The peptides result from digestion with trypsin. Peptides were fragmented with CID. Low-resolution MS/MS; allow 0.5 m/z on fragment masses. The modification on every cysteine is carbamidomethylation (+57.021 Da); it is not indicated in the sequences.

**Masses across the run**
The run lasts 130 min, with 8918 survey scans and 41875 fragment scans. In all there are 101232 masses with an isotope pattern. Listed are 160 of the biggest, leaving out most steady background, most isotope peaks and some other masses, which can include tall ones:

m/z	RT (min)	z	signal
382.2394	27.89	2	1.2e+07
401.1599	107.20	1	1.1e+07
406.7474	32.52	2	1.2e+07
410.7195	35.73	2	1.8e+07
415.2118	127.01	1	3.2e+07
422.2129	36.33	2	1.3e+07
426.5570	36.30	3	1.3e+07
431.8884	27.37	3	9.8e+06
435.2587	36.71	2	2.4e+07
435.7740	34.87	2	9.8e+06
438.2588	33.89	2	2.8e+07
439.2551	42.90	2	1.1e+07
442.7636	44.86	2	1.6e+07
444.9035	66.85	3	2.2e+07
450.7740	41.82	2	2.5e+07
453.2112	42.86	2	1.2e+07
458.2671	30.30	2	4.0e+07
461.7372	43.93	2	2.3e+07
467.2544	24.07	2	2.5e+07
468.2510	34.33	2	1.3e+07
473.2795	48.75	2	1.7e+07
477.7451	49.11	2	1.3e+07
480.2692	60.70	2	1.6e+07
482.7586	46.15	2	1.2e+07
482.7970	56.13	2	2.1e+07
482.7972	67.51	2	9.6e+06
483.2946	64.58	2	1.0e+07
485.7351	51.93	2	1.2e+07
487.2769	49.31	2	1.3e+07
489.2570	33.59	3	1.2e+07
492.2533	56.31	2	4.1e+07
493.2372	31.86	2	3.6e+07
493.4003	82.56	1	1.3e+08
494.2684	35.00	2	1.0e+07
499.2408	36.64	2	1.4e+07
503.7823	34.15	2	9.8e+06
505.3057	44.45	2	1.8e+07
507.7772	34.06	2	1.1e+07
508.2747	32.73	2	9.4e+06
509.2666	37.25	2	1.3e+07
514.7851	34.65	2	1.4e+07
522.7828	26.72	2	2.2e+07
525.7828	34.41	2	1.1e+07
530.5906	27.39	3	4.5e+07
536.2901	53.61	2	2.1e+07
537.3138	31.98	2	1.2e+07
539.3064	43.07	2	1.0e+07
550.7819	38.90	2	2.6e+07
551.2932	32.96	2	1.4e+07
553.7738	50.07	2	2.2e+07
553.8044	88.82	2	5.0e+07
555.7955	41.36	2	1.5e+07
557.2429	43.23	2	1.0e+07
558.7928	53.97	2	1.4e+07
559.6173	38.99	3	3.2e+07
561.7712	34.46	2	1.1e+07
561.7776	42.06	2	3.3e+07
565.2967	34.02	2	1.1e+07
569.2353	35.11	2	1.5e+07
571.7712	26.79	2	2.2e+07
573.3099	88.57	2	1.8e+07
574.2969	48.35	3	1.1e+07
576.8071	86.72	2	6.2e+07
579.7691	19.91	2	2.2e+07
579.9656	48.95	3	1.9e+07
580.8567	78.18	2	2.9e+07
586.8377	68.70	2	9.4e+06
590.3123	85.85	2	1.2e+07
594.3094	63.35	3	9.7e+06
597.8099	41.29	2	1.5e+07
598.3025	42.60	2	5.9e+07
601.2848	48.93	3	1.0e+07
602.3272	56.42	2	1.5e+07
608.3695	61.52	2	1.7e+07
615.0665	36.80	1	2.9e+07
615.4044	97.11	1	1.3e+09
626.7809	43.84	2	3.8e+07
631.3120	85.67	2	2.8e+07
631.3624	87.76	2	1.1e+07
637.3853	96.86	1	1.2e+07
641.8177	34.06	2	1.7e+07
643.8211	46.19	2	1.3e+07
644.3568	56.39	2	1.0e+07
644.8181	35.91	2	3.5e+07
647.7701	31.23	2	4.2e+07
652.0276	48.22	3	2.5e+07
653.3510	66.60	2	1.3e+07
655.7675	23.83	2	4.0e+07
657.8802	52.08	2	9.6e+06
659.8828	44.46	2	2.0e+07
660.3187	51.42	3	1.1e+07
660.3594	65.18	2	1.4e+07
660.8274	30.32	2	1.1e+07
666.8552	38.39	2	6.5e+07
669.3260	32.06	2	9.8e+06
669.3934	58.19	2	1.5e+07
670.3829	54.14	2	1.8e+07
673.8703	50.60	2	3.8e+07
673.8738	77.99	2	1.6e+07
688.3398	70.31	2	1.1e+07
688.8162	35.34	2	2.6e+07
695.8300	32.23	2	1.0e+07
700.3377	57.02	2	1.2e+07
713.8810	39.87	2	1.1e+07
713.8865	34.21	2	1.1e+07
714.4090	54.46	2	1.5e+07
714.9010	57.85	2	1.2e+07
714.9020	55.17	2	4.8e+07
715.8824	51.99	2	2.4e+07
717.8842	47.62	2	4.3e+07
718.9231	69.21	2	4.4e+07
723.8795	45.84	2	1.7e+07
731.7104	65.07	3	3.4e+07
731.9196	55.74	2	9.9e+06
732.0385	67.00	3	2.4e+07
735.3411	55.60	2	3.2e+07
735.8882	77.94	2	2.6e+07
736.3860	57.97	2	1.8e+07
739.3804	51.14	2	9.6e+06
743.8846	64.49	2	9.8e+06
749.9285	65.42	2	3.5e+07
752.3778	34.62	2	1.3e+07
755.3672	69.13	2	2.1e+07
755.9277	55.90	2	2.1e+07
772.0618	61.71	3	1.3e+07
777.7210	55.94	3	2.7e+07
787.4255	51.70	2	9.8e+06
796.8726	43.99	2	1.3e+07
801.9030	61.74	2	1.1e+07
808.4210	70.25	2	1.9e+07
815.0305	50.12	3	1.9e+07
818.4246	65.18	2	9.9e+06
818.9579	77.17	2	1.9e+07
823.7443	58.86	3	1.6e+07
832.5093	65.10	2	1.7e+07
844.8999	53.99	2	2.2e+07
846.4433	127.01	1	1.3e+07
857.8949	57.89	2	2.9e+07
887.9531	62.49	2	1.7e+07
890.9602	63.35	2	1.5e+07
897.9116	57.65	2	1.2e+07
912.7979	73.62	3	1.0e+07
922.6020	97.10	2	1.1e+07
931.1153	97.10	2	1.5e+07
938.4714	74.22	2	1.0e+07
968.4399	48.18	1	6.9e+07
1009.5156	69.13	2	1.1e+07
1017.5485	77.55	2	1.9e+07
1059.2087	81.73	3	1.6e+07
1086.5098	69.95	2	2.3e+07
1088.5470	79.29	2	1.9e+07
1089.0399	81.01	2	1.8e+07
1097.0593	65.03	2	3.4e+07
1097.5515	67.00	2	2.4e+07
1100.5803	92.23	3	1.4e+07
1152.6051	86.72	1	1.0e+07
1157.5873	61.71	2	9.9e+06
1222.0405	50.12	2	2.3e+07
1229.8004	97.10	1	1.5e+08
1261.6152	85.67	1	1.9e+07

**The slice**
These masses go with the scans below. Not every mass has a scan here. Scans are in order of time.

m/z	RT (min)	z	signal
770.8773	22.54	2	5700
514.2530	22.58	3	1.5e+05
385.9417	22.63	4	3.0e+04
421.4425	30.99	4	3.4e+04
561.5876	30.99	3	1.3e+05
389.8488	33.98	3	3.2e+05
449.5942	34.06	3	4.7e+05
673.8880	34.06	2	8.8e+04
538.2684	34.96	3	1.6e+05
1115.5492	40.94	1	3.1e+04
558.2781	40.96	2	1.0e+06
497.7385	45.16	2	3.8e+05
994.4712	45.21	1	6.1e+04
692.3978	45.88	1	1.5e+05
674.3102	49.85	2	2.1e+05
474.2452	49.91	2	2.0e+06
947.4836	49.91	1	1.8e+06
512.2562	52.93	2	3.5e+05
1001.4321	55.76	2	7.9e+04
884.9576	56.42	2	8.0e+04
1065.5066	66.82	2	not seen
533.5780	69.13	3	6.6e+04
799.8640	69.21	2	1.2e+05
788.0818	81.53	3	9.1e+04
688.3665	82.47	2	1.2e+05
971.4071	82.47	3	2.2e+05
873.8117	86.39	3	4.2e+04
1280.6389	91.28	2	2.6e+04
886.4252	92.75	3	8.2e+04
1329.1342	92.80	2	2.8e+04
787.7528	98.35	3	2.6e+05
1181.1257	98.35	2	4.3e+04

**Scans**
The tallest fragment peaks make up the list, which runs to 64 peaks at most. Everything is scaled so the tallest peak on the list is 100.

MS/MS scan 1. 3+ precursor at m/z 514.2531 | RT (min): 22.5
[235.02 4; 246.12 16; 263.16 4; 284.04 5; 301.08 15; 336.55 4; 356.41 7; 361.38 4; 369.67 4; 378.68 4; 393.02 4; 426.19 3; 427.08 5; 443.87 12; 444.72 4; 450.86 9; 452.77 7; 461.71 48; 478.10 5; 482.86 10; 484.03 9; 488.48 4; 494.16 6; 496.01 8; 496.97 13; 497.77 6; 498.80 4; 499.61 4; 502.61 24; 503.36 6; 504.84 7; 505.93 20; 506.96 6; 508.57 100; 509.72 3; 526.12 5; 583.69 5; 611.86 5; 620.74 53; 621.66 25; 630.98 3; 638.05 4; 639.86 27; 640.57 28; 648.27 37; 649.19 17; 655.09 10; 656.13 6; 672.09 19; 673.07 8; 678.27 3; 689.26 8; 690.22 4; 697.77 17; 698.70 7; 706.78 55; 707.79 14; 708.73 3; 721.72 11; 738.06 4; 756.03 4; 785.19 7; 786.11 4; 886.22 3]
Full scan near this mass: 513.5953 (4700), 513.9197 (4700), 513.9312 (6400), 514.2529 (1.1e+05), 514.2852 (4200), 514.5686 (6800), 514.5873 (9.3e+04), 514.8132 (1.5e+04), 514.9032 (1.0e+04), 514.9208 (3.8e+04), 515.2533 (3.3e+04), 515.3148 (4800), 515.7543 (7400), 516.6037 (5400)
Identified fragments:
y2 +VK: 246.12
y5 +CHE: 672.09
y6 +I: 785.19
y7 +T: 886.22
y7++: 443.87
y10++ +PQE: 620.74
y11++ +D: 678.27
y12++ +G: 706.78
b3 +KGD: 301.08
b5 +PQ: 526.12
b6 +E: 655.09
b7++ +T: 378.68
b10++ +ICH: 583.69
b11++ +E: 648.27
y4-H2O: 494.16
b3-NH3: 284.04
b12++ or y12-H2O++: 697.77
y5 isotope: 673.07
y6 isotope: 786.11
Ranked matches:
  KGDPQETICHEVK 0.99

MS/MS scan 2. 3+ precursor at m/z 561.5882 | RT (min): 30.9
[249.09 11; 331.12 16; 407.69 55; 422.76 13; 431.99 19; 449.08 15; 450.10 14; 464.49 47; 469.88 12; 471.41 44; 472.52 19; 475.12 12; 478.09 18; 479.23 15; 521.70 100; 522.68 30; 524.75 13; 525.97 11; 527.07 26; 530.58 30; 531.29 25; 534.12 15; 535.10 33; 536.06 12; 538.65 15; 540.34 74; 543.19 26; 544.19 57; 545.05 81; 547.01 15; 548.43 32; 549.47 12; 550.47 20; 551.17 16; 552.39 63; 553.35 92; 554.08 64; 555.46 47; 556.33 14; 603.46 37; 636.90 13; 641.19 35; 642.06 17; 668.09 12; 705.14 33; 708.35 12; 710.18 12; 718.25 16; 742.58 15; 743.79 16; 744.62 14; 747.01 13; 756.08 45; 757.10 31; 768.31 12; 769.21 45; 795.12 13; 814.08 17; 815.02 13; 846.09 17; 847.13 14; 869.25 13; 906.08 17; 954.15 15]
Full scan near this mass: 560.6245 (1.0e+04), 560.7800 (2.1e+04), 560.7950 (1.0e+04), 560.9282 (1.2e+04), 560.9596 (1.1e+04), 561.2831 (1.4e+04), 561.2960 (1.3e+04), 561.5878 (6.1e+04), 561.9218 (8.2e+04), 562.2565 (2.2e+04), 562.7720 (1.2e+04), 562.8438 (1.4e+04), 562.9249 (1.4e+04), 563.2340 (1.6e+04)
Identified fragments:
y3 +PSK: 331.12
y5 +YF: 641.19
y7 +ID: 869.25
y12++: 768.31
b6++: 407.69
b7++ +I: 464.49
b8++ +D: 521.70
b9++ +Y: 603.46
b12++ +FPS: 769.21
y5 isotope: 642.06
Ranked matches:
  M[Oxidation]HRDEEIDYFPSK 0.99

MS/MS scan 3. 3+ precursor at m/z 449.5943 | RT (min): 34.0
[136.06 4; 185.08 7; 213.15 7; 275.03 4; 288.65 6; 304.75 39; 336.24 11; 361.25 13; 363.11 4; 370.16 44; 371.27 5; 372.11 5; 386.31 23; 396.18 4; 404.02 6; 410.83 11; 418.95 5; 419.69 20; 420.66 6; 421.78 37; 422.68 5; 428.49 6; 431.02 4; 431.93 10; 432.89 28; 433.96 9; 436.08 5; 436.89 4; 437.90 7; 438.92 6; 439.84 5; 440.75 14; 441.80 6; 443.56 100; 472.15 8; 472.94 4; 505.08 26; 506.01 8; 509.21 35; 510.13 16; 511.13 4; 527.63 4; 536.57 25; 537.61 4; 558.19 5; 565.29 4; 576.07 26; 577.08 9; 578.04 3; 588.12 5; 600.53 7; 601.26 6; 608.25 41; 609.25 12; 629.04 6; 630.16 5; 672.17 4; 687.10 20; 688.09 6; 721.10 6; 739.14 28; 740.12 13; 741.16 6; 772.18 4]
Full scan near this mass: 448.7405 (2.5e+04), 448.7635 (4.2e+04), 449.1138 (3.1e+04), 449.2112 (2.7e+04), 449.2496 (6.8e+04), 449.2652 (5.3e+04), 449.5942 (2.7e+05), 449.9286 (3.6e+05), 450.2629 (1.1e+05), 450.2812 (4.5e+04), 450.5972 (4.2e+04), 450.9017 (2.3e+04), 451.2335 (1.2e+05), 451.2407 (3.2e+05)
Identified fragments:
y3 +GAK: 275.03
y4 +E: 404.02
y5 +T: 505.08
y6 +A: 576.07
y6++: 288.65
y7 +Y: 739.14
y7++: 370.16
y8++ +V: 419.69
b4: 396.18
b5 +I: 509.21
b6 +V: 608.25
b6++: 304.75
b7++ +Y: 386.31
b8++ +A: 421.78
b9++ +T: 472.15
b10++ +E: 536.57
b11++ +G: 565.29
y7-H2O++: 361.25
precursor-H2O+++: 443.56
y5 isotope: 506.01
b5 isotope: 510.13
y6 isotope: 577.08
b6 isotope: 609.25
y7 isotope: 740.12
Ranked matches:
  KGPLIVYATEGAK 0.99

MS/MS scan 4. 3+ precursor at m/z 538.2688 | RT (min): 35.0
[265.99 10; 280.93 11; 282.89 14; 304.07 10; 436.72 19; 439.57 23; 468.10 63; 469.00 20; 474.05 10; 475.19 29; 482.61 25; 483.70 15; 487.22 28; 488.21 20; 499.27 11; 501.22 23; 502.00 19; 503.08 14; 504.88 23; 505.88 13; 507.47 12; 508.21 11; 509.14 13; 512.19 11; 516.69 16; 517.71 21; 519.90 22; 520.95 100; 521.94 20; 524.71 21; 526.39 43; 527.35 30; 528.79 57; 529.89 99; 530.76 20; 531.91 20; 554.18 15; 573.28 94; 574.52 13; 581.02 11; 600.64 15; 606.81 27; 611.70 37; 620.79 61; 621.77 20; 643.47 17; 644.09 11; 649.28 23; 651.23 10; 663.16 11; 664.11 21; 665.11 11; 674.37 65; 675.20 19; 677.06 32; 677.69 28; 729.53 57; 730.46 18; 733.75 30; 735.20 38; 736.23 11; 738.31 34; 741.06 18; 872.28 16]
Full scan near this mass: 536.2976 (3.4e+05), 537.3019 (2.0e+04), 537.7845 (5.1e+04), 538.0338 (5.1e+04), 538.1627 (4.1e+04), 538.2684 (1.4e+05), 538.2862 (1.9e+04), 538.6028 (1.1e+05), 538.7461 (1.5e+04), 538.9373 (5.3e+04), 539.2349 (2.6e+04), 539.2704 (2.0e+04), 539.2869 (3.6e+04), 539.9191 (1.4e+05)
Identified fragments:
y4: 501.22
y5 +Y: 664.11
y6 +A: 735.20
y7 +H: 872.28
y7++: 436.72
y8++ +C: 516.69
y9++ +I: 573.28
y11++ +SD: 674.37
y12++ +Q: 738.31
b2 +HQ: 265.99
b4 +SD: 468.10
b6 +IC: 741.06
b7++ +H: 439.57
b8++ +A: 475.19
b10++ +YQ: 620.79
b11++ +I: 677.06
b12++ +L: 733.75
b4 isotope: 469.00
y5 isotope: 665.11
y6 isotope: 736.23
Ranked matches:
  HQSDICHAYQILK 0.99

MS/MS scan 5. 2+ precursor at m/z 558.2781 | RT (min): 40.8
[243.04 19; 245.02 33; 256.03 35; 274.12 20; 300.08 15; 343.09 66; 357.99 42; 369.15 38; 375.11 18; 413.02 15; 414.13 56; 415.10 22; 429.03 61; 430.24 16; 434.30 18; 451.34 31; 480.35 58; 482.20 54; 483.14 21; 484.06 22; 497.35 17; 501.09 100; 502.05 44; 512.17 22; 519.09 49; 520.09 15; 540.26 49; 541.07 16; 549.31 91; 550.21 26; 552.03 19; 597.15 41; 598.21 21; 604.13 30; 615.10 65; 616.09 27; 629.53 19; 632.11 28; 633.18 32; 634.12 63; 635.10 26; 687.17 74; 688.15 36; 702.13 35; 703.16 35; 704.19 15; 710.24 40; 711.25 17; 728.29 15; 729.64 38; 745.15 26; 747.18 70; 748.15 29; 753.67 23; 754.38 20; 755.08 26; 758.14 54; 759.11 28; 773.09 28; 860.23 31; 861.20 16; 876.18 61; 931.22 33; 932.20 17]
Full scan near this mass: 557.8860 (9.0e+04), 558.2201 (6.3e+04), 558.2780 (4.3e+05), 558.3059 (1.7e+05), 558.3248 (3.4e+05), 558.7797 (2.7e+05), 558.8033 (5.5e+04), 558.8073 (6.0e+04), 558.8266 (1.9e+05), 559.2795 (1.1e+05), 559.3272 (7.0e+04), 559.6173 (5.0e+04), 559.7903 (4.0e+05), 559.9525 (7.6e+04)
Identified fragments:
y3 +PAR: 343.09
y4 +A: 414.13
y5 +S: 501.09
y6 +W: 687.17
y7 +A: 758.14
b2 +DE: 245.02
b3 +I: 357.99
b4 +A: 429.03
b5 +W: 615.10
b6 +S: 702.13
b7 +A: 773.09
y5-NH3: 484.06
b5-H2O: 597.15
b7-H2O: 755.08
a7: 745.15
precursor-H2O++: 549.31
y4 isotope: 415.10
y5 isotope: 502.05
b5-H2O isotope: 598.21
b5 isotope: 616.09
y6 isotope: 688.15
y7 isotope: 759.11
Ranked matches:
  DEIAWSAPAR 0.99

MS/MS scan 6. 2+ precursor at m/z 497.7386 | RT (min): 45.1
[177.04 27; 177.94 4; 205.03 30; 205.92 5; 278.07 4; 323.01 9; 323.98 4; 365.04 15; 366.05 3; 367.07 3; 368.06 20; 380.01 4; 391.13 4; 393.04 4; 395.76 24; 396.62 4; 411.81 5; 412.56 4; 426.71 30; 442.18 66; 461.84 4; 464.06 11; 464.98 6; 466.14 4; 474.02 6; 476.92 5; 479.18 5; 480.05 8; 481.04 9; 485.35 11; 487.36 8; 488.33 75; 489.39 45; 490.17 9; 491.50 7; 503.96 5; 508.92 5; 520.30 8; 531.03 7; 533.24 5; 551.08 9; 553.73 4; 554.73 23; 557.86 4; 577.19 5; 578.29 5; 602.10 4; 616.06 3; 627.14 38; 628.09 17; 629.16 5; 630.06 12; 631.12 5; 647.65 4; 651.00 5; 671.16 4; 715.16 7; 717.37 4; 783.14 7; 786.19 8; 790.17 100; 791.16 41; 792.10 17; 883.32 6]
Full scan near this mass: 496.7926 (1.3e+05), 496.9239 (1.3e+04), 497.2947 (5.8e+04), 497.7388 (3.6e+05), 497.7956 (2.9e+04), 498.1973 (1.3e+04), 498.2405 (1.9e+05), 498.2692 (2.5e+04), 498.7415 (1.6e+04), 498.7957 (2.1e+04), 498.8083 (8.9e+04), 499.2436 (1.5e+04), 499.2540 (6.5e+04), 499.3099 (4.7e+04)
Identified fragments:
y2 +MK: 278.07
y3 +S: 365.04
y4 +V: 464.06
y5 +Y: 627.14
y6 +Y: 790.17
y6++: 395.76
b2 +GF: 205.03
b3 +Y: 368.06
b4 +Y: 531.03
b5 +V: 630.06
a2: 177.04
precursor-H2O++: 488.33
y3 isotope: 366.05
y5 isotope: 628.09
b5 isotope: 631.12
y6 isotope: 791.16
Ranked matches:
  GFYYVSMK 0.99

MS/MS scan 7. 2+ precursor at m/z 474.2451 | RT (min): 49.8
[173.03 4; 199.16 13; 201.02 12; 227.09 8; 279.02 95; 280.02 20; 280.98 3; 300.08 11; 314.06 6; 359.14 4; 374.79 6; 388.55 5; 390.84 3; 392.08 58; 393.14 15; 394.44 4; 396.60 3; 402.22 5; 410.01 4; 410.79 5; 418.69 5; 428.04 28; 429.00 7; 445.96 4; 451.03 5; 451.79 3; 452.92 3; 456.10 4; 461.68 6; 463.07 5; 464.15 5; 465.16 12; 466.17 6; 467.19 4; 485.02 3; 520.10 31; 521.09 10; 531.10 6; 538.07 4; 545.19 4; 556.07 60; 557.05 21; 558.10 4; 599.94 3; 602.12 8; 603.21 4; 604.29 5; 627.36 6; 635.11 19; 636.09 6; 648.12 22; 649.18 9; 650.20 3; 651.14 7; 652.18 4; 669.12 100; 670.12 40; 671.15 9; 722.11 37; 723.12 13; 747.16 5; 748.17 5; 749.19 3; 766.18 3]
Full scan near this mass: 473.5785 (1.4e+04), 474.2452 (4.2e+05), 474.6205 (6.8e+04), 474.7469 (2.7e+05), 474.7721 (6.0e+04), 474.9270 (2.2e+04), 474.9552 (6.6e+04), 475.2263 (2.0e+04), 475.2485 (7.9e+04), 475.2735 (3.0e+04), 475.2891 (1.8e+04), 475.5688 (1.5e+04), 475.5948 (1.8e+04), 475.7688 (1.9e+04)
Identified fragments:
y2 +PY: 279.02
y3 +L: 392.08
y4 +A: 463.07
y5 +G: 520.10
y7 +GA: 648.12
y8 +V: 747.16
b2 +AE: 201.02
b3 +V: 300.08
b5 +GA: 428.04
b6 +G: 485.02
b7 +A: 556.07
b8 +L: 669.12
b9 +P: 766.18
b5-H2O: 410.01
b7-H2O: 538.07
b8-H2O: 651.14
a2: 173.03
precursor-H2O++: 465.16
y3 isotope: 393.14
b5 isotope: 429.00
y5 isotope: 521.09
b7 isotope: 557.05
y7 isotope: 649.18
b8 isotope: 670.12
Ranked matches:
  AEVGAGALPY 0.99

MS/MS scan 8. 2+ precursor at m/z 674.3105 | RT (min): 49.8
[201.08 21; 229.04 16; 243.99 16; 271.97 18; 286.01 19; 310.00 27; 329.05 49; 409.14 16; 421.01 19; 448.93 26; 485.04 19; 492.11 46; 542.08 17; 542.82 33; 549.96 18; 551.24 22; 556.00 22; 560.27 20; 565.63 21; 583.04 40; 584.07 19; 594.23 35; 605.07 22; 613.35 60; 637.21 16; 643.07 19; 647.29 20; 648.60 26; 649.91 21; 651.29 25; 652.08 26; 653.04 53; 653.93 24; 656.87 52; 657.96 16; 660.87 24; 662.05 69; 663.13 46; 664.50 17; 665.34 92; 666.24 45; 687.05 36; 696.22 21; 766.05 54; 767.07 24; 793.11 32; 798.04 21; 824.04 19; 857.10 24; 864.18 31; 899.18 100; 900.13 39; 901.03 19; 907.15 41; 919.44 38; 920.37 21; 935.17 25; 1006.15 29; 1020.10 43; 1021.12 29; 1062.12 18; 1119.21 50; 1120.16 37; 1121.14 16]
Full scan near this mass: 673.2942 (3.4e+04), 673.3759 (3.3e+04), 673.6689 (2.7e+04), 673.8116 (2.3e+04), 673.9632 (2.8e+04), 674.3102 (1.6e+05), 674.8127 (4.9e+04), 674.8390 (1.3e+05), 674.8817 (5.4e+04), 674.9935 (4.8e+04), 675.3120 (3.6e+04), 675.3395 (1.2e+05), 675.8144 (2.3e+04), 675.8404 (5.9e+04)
Identified fragments:
y2 +YK: 310.00
y3 +V: 409.14
y7: 899.18
y9 +GY: 1119.21
y9++: 560.27
b2 +DL: 229.04
b3 +G: 286.01
a2: 201.08
y5-H2O or a6: 651.29
precursor-H2O++: 665.34
y7 isotope: 900.13
y9 isotope: 1120.16
Ranked matches:
  DLGYTEEMVYK 0.55

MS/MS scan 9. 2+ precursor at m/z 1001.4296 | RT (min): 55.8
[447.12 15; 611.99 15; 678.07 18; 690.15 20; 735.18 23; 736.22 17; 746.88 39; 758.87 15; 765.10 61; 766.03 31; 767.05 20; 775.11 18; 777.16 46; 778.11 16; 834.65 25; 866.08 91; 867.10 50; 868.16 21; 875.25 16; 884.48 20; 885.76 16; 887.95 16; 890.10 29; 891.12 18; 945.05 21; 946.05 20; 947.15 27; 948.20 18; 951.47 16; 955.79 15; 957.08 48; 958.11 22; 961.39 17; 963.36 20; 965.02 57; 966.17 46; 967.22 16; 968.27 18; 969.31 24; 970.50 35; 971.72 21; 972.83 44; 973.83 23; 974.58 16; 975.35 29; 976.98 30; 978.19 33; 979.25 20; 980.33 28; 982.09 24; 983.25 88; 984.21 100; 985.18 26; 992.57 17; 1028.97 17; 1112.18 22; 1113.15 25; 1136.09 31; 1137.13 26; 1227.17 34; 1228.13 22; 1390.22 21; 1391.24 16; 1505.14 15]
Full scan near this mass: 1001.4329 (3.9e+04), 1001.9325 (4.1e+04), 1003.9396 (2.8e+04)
Identified fragments:
y5: 678.07
y6 +S: 765.10
y7 +T: 866.08
y8 +V: 965.02
y9 +F: 1112.18
y10 +D: 1227.17
y11 +Y: 1390.22
y12 +D: 1505.14
y13++ +Y: 834.65
b5: 611.99
b6 +Y: 775.11
b7 +D: 890.10
b9 +FV: 1136.09
y8-H2O: 947.15
y6 isotope: 766.03
y7 isotope: 867.10
b7 isotope: 891.12
y8-H2O isotope: 948.20
b9 isotope: 1137.13
y10 isotope: 1228.13
y11 isotope: 1391.24
Ranked matches:
  YAVYDYDFVTSENCQK 0.99

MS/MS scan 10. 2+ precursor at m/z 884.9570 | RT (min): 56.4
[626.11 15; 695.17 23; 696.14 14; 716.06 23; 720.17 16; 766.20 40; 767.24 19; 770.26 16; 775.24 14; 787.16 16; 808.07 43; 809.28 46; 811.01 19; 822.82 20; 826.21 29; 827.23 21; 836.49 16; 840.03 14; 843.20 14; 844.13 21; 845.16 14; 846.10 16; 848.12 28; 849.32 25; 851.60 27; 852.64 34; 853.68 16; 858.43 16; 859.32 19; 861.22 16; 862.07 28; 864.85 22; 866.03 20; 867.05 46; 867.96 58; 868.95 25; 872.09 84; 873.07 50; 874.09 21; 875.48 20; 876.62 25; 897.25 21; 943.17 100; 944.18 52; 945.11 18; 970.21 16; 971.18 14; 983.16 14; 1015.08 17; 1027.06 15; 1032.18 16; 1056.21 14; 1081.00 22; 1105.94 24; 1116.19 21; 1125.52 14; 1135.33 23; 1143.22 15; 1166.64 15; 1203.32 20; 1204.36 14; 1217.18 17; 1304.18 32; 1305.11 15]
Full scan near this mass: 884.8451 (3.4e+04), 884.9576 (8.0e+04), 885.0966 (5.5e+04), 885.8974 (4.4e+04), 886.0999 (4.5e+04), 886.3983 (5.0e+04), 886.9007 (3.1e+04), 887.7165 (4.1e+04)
Identified fragments:
y7: 775.24
y8 +P: 872.09
y9 +A: 943.17
y10 +I: 1056.21
y11 +S: 1143.22
b6: 626.11
b8 +SI: 826.21
b9 +A: 897.25
b7-H2O: 695.17
b8-NH3: 809.28
y8 isotope: 873.07
y9 isotope: 944.18
Ranked matches:
  VADQVLSIAPGDEDALR 0.45

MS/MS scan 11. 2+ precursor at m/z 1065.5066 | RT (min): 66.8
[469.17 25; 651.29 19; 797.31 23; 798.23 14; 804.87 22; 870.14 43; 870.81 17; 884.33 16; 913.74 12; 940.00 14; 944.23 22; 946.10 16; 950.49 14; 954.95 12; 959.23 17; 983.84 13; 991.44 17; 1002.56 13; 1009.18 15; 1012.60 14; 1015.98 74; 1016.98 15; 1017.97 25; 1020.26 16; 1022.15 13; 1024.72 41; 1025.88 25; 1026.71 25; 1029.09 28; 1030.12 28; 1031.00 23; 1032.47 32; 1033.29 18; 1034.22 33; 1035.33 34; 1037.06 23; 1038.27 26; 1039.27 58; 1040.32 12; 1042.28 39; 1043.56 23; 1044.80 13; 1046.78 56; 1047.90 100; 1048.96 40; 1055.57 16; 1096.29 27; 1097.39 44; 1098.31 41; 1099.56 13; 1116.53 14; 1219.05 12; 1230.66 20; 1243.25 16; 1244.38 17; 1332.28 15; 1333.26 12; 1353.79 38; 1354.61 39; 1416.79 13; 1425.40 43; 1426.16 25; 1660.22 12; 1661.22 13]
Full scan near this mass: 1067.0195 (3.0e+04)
Identified fragments:
y4: 469.17
y8: 797.31
y10 +EI: 1039.27
y11 +G: 1096.29
y12 +F: 1243.25
b10: 1219.05
b11 +I: 1332.28
precursor-H2O++: 1055.57
y8 isotope: 798.23
y10 isotope: 1040.32
b11 isotope: 1333.26
Ranked matches:
  NYMDAQYFGEIGIGTPPQK isolated at M+1 0.25

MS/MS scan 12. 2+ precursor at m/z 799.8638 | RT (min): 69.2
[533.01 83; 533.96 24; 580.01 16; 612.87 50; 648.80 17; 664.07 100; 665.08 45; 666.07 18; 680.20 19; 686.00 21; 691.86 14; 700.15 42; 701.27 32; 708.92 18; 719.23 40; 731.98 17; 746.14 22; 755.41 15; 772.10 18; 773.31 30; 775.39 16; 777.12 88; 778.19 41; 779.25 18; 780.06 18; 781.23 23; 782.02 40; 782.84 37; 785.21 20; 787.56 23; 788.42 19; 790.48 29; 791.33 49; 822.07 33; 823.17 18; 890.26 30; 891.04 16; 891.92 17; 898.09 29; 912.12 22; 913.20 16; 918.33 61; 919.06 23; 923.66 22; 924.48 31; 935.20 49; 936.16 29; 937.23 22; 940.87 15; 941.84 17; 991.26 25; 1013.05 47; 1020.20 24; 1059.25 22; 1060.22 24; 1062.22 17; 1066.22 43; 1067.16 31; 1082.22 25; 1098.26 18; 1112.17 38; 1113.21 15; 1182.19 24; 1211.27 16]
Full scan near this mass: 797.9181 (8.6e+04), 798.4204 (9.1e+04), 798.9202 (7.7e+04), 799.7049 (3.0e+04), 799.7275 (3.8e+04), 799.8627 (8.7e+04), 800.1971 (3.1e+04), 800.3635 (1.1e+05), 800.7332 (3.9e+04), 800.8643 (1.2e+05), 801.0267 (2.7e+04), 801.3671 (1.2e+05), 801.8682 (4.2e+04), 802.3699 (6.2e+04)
Identified fragments:
y4: 533.01
y5 +M: 664.07
y6 +L: 777.12
y7 +I: 890.26
b5: 580.01
b7 +EI: 822.07
b8 +L: 935.20
b9 +M: 1066.22
y4 isotope: 533.96
y5 isotope: 665.08
y6 isotope: 778.19
b7 isotope: 823.17
b8 isotope: 936.16
b9 isotope: 1067.16
Ranked matches:
  AVDMYEILMDENR 0.99

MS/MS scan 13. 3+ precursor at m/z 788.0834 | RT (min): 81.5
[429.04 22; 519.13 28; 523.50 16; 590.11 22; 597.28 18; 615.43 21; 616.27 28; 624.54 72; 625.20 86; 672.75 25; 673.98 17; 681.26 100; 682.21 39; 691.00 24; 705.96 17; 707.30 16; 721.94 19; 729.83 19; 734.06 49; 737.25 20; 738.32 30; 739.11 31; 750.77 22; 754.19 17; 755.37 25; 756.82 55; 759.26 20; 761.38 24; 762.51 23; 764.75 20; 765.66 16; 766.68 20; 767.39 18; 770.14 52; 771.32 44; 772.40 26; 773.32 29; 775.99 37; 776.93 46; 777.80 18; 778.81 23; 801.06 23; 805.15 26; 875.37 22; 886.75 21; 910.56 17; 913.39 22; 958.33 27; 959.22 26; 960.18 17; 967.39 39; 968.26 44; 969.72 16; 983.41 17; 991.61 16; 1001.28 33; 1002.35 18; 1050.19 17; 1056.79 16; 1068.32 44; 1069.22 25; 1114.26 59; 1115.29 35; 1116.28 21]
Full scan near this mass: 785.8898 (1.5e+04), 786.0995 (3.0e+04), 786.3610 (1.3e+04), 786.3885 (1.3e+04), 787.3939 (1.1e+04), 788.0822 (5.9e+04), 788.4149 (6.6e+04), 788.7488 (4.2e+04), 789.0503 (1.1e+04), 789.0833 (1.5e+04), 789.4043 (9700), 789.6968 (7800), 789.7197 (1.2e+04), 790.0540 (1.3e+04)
Identified fragments: nothing assigned
Ranked matches: no reliable match

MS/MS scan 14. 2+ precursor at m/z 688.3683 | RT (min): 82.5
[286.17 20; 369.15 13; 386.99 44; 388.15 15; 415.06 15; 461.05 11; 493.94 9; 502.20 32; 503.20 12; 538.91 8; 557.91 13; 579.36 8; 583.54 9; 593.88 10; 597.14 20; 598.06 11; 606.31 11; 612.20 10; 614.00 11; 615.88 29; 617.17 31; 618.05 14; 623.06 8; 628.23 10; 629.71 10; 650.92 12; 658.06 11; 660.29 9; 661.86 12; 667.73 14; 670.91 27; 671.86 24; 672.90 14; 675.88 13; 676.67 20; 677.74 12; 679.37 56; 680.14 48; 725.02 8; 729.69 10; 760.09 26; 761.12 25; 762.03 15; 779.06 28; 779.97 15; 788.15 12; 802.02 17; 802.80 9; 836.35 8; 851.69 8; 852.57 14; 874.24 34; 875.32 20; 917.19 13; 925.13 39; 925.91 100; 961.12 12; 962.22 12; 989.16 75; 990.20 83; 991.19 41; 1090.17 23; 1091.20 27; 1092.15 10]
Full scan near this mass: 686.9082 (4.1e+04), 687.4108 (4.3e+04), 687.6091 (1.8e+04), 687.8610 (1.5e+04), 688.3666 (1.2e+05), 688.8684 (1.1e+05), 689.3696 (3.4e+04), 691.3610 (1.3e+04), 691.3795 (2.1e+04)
Identified fragments:
y3 +PWL: 415.06
y4 +S: 502.20
y5 +N: 615.88
y6 +Y: 779.06
y8 +PI: 989.16
y9 +T: 1090.17
b4: 386.99
b6 +PI: 597.14
b7 +Y: 760.09
b8 +N: 874.24
b9 +S: 961.12
precursor-H2O++: 679.37
b4 isotope: 388.15
y4 isotope: 503.20
y6 isotope: 779.97
b8 isotope: 875.32
Ranked matches:
  SVVTPIYNSPWL 0.50
  SVVTPLYNSPWL 0.50

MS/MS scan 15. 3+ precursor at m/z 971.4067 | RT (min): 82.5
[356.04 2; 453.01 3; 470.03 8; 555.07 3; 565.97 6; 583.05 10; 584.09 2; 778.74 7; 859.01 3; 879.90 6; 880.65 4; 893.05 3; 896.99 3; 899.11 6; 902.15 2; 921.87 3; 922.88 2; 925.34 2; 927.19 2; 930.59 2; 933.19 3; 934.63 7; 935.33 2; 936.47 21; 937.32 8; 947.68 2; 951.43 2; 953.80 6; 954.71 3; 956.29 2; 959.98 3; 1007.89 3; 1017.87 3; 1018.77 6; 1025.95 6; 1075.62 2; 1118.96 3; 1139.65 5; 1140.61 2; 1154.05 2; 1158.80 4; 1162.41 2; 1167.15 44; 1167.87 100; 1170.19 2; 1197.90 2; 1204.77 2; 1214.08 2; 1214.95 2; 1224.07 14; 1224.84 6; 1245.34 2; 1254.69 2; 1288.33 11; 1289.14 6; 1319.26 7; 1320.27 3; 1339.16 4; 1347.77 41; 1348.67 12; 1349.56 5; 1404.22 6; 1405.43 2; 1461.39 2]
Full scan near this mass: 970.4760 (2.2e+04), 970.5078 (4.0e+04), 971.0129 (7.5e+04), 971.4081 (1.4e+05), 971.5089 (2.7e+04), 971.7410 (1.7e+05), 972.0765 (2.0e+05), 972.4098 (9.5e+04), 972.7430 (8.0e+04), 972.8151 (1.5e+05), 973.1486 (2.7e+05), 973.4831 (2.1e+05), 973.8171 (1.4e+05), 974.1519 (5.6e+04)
Identified fragments:
y21++: 1214.08
b15++: 879.90
b17++ +FE: 1017.87
b19++ +NE: 1139.65
b21++ +DD: 1254.69
b22++ +E: 1319.26
b23++ +G: 1347.77
b24++ +L: 1404.22
Ranked matches:
  NEELAANYLLDHMDEFENEDDEGLS 0.90

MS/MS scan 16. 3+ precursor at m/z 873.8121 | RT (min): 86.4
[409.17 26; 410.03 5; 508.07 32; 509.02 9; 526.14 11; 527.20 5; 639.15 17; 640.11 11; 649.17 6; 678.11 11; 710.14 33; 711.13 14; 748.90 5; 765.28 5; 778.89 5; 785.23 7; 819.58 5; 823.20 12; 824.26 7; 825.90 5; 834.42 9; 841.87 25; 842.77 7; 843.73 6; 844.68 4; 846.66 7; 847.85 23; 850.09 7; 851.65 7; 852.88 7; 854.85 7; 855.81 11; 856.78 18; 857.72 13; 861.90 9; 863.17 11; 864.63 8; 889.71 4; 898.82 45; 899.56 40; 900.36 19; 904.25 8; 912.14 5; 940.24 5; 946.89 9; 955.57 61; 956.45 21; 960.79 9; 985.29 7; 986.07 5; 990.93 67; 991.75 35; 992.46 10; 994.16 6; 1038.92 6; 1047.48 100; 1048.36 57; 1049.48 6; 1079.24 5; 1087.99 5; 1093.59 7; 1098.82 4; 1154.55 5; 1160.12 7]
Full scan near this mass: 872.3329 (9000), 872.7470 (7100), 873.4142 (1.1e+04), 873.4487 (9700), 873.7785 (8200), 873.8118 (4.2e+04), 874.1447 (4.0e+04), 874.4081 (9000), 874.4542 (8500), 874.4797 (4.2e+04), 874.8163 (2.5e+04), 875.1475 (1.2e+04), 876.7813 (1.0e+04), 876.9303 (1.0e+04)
Identified fragments:
y18++: 898.82
y19++ +L: 955.57
y20++ +A: 990.93
y21++ +L: 1047.48
b5: 526.14
b6 +L: 639.15
b7 +A: 710.14
b8 +L: 823.20
b5-H2O: 508.07
y17++ or b17++: 841.87
b5-H2O isotope: 509.02
b5 isotope: 527.20
b7 isotope: 711.13
b8 isotope: 824.26
Ranked matches:
  [Gln->pyro-Glu]-QTITVLALNNAAMGSLTSGHPLSVIK 0.90

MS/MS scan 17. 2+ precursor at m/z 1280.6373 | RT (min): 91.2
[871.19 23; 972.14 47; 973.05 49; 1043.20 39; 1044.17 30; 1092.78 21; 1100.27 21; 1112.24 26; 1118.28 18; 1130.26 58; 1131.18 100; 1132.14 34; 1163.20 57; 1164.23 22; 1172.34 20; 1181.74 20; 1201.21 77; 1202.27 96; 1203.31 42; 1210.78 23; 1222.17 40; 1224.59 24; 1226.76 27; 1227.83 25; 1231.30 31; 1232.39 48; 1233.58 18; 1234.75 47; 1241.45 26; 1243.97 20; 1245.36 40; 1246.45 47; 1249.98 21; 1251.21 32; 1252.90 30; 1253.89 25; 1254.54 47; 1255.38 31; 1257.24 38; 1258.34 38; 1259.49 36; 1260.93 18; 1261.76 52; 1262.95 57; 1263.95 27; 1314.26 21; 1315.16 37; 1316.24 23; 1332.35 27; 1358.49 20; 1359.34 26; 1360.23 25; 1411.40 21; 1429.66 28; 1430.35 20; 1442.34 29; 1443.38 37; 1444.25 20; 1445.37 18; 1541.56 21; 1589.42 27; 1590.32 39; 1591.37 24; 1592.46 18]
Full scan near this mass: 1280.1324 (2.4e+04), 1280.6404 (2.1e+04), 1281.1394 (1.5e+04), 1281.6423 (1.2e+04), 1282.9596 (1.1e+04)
Identified fragments:
y9: 871.19
y10 +T: 972.14
y11 +A: 1043.20
y12 +S: 1130.26
y13 +A: 1201.21
y14 +L: 1314.26
y15 +Q: 1442.34
y16 +F: 1589.42
b11: 1245.36
b12 +L: 1358.49
y12-H2O: 1112.24
b13-H2O: 1411.40
y11 isotope: 1044.17
Ranked matches:
  YSGVTYADLFQLASATAIEEAGGPK isolated at M+1 0.70

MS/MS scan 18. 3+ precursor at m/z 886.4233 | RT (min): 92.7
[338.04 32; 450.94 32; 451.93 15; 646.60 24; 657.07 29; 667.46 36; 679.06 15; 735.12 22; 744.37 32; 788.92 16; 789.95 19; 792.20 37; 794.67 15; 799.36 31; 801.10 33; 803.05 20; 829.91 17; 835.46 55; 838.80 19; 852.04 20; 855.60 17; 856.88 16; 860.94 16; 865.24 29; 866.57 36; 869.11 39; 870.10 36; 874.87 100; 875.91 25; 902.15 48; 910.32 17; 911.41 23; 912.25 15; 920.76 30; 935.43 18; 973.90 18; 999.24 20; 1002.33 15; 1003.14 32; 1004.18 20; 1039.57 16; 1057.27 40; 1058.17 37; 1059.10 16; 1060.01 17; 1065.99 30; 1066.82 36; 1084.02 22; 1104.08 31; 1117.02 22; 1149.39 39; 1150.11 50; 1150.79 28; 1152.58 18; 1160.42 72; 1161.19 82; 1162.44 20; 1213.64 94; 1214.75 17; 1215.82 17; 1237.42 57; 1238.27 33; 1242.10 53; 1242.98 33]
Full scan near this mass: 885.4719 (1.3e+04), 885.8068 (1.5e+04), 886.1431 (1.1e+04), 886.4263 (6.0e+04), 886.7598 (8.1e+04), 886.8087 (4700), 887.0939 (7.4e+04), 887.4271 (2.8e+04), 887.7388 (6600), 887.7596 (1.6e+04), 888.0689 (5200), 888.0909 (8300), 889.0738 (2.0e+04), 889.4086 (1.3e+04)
Identified fragments:
y2 +YR: 338.04
y3 +I: 450.94
y7: 910.32
y8 +F: 1057.27
y11++ +GEL: 679.06
y13++ +QI: 799.36
y17++: 999.24
y20++ +SSE: 1150.79
b8: 902.15
b14++: 744.37
b15++ +L: 801.10
b16++ +F: 874.87
b20++: 1104.08
b21++ +I: 1160.42
b22++ +Y: 1242.10
b16-H2O++: 865.24
y12++ or b14-H2O++: 735.12
Ranked matches:
  DLESSEQLSAQIGELFDESQIYR 0.99

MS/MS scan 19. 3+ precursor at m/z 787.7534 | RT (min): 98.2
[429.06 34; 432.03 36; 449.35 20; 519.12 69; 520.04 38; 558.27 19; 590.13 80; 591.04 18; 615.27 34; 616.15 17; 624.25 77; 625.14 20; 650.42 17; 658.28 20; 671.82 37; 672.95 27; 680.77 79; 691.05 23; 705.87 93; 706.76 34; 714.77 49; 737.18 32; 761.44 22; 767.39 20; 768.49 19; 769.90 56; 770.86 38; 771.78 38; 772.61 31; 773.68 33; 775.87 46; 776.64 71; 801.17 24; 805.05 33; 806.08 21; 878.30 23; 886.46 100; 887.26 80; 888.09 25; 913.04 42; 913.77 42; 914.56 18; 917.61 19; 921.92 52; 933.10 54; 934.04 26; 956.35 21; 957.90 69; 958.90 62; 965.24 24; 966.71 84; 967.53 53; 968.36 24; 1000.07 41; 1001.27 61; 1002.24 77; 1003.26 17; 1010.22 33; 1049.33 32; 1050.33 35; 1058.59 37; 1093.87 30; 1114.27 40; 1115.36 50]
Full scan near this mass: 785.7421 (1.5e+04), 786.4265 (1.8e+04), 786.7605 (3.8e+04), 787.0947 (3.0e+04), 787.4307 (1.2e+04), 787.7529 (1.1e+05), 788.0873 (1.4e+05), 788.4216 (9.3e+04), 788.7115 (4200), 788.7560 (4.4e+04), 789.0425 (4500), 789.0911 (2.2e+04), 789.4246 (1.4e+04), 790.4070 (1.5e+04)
Identified fragments:
y4: 432.03
y5 +S: 519.12
y6 +A: 590.13
y7 +T: 691.05
y12++: 624.25
y13++ +I: 680.77
y14++ +L: 737.18
y18++: 966.71
y19++ +S: 1010.22
b4: 429.06
b7 +PFQ: 801.17
b9 +SL: 1001.27
b12++ +INS: 658.28
b13++ +L: 714.77
b16++ +QNT: 886.46
b17++ +A: 921.92
b18++ +S: 965.24
b20++ +SV: 1058.59
b21++ +A: 1093.87
y11-H2O++: 558.27
b18-H2O++: 956.35
y6 isotope: 591.04
Ranked matches:
  IDLSPFQSLINSLQNTASSVAR 0.99

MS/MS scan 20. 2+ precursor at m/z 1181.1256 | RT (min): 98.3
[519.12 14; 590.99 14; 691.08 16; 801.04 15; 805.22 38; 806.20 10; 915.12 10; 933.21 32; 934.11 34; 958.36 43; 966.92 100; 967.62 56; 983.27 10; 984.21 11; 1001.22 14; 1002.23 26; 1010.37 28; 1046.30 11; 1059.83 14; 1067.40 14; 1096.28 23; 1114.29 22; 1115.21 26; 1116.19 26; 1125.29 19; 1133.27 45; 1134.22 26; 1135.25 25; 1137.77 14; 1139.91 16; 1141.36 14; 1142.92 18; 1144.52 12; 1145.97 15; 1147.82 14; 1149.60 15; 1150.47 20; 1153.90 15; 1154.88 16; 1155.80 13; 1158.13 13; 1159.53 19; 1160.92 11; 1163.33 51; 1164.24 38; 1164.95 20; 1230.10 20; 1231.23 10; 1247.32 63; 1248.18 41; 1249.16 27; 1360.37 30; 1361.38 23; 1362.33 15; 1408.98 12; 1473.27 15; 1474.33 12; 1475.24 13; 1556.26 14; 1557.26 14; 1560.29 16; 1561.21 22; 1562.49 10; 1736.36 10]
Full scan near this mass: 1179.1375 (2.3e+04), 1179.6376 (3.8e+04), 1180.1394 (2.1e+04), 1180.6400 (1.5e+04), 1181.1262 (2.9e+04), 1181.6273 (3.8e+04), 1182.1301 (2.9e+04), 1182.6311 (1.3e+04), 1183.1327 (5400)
The same neutral mass as scan 19, at another charge and at about the same time. The peaks in common include that scan's b7, b9, y5, y7, y18++ and y19++.
Identified fragments:
y5: 519.12
y7 +TA: 691.08
y8 +N: 805.22
y9 +Q: 933.21
y10 +L: 1046.30
y11 +S: 1133.27
y12 +N: 1247.32
y13 +I: 1360.37
y18++: 966.92
y19++ +S: 1010.37
b7: 801.04
b9 +SL: 1001.22
b10 +I: 1114.29
b9-H2O: 983.27
b9-NH3: 984.21
b10-H2O: 1096.28
y8 isotope: 806.20
y11 isotope: 1134.22
y12 isotope: 1248.18
y13 isotope: 1361.38
Ranked matches:
  IDLSPFQSLINSLQNTASSVAR 0.99

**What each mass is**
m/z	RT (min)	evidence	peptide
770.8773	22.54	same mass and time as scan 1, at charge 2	KGDPQETICHEVK
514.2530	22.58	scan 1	KGDPQETICHEVK
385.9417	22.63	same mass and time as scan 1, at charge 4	KGDPQETICHEVK
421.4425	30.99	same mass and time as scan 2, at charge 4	M[Oxidation]HRDEEIDYFPSK
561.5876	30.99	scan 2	M[Oxidation]HRDEEIDYFPSK
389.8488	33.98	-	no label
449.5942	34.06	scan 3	KGPLIVYATEGAK
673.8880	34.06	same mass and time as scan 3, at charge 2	KGPLIVYATEGAK
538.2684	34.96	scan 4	HQSDICHAYQILK
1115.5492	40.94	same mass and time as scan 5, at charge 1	DEIAWSAPAR
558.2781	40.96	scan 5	DEIAWSAPAR
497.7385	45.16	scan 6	GFYYVSMK
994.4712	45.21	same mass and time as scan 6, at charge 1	GFYYVSMK
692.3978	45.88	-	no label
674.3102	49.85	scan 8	DLGYTEEMVYK (uncertain)
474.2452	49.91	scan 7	AEVGAGALPY
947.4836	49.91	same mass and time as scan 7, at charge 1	AEVGAGALPY
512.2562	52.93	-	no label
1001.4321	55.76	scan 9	YAVYDYDFVTSENCQK
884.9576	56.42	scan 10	VADQVLSIAPGDEDALR (only a guess)
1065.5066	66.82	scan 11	NYMDAQYFGEIGIGTPPQK isolated at M+1 (only a guess)
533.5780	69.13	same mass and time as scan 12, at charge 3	AVDMYEILMDENR
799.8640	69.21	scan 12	AVDMYEILMDENR
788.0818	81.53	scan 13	no label
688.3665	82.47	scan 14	SVVTPIYNSPWL (I or L uncertain)
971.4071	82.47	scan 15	NEELAANYLLDHMDEFENEDDEGLS
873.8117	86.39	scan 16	[Gln->pyro-Glu]-QTITVLALNNAAMGSLTSGHPLSVIK
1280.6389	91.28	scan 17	YSGVTYADLFQLASATAIEEAGGPK isolated at M+1 (uncertain)
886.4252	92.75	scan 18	DLESSEQLSAQIGELFDESQIYR
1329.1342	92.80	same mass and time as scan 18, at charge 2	DLESSEQLSAQIGELFDESQIYR
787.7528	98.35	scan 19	IDLSPFQSLINSLQNTASSVAR
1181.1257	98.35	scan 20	IDLSPFQSLINSLQNTASSVAR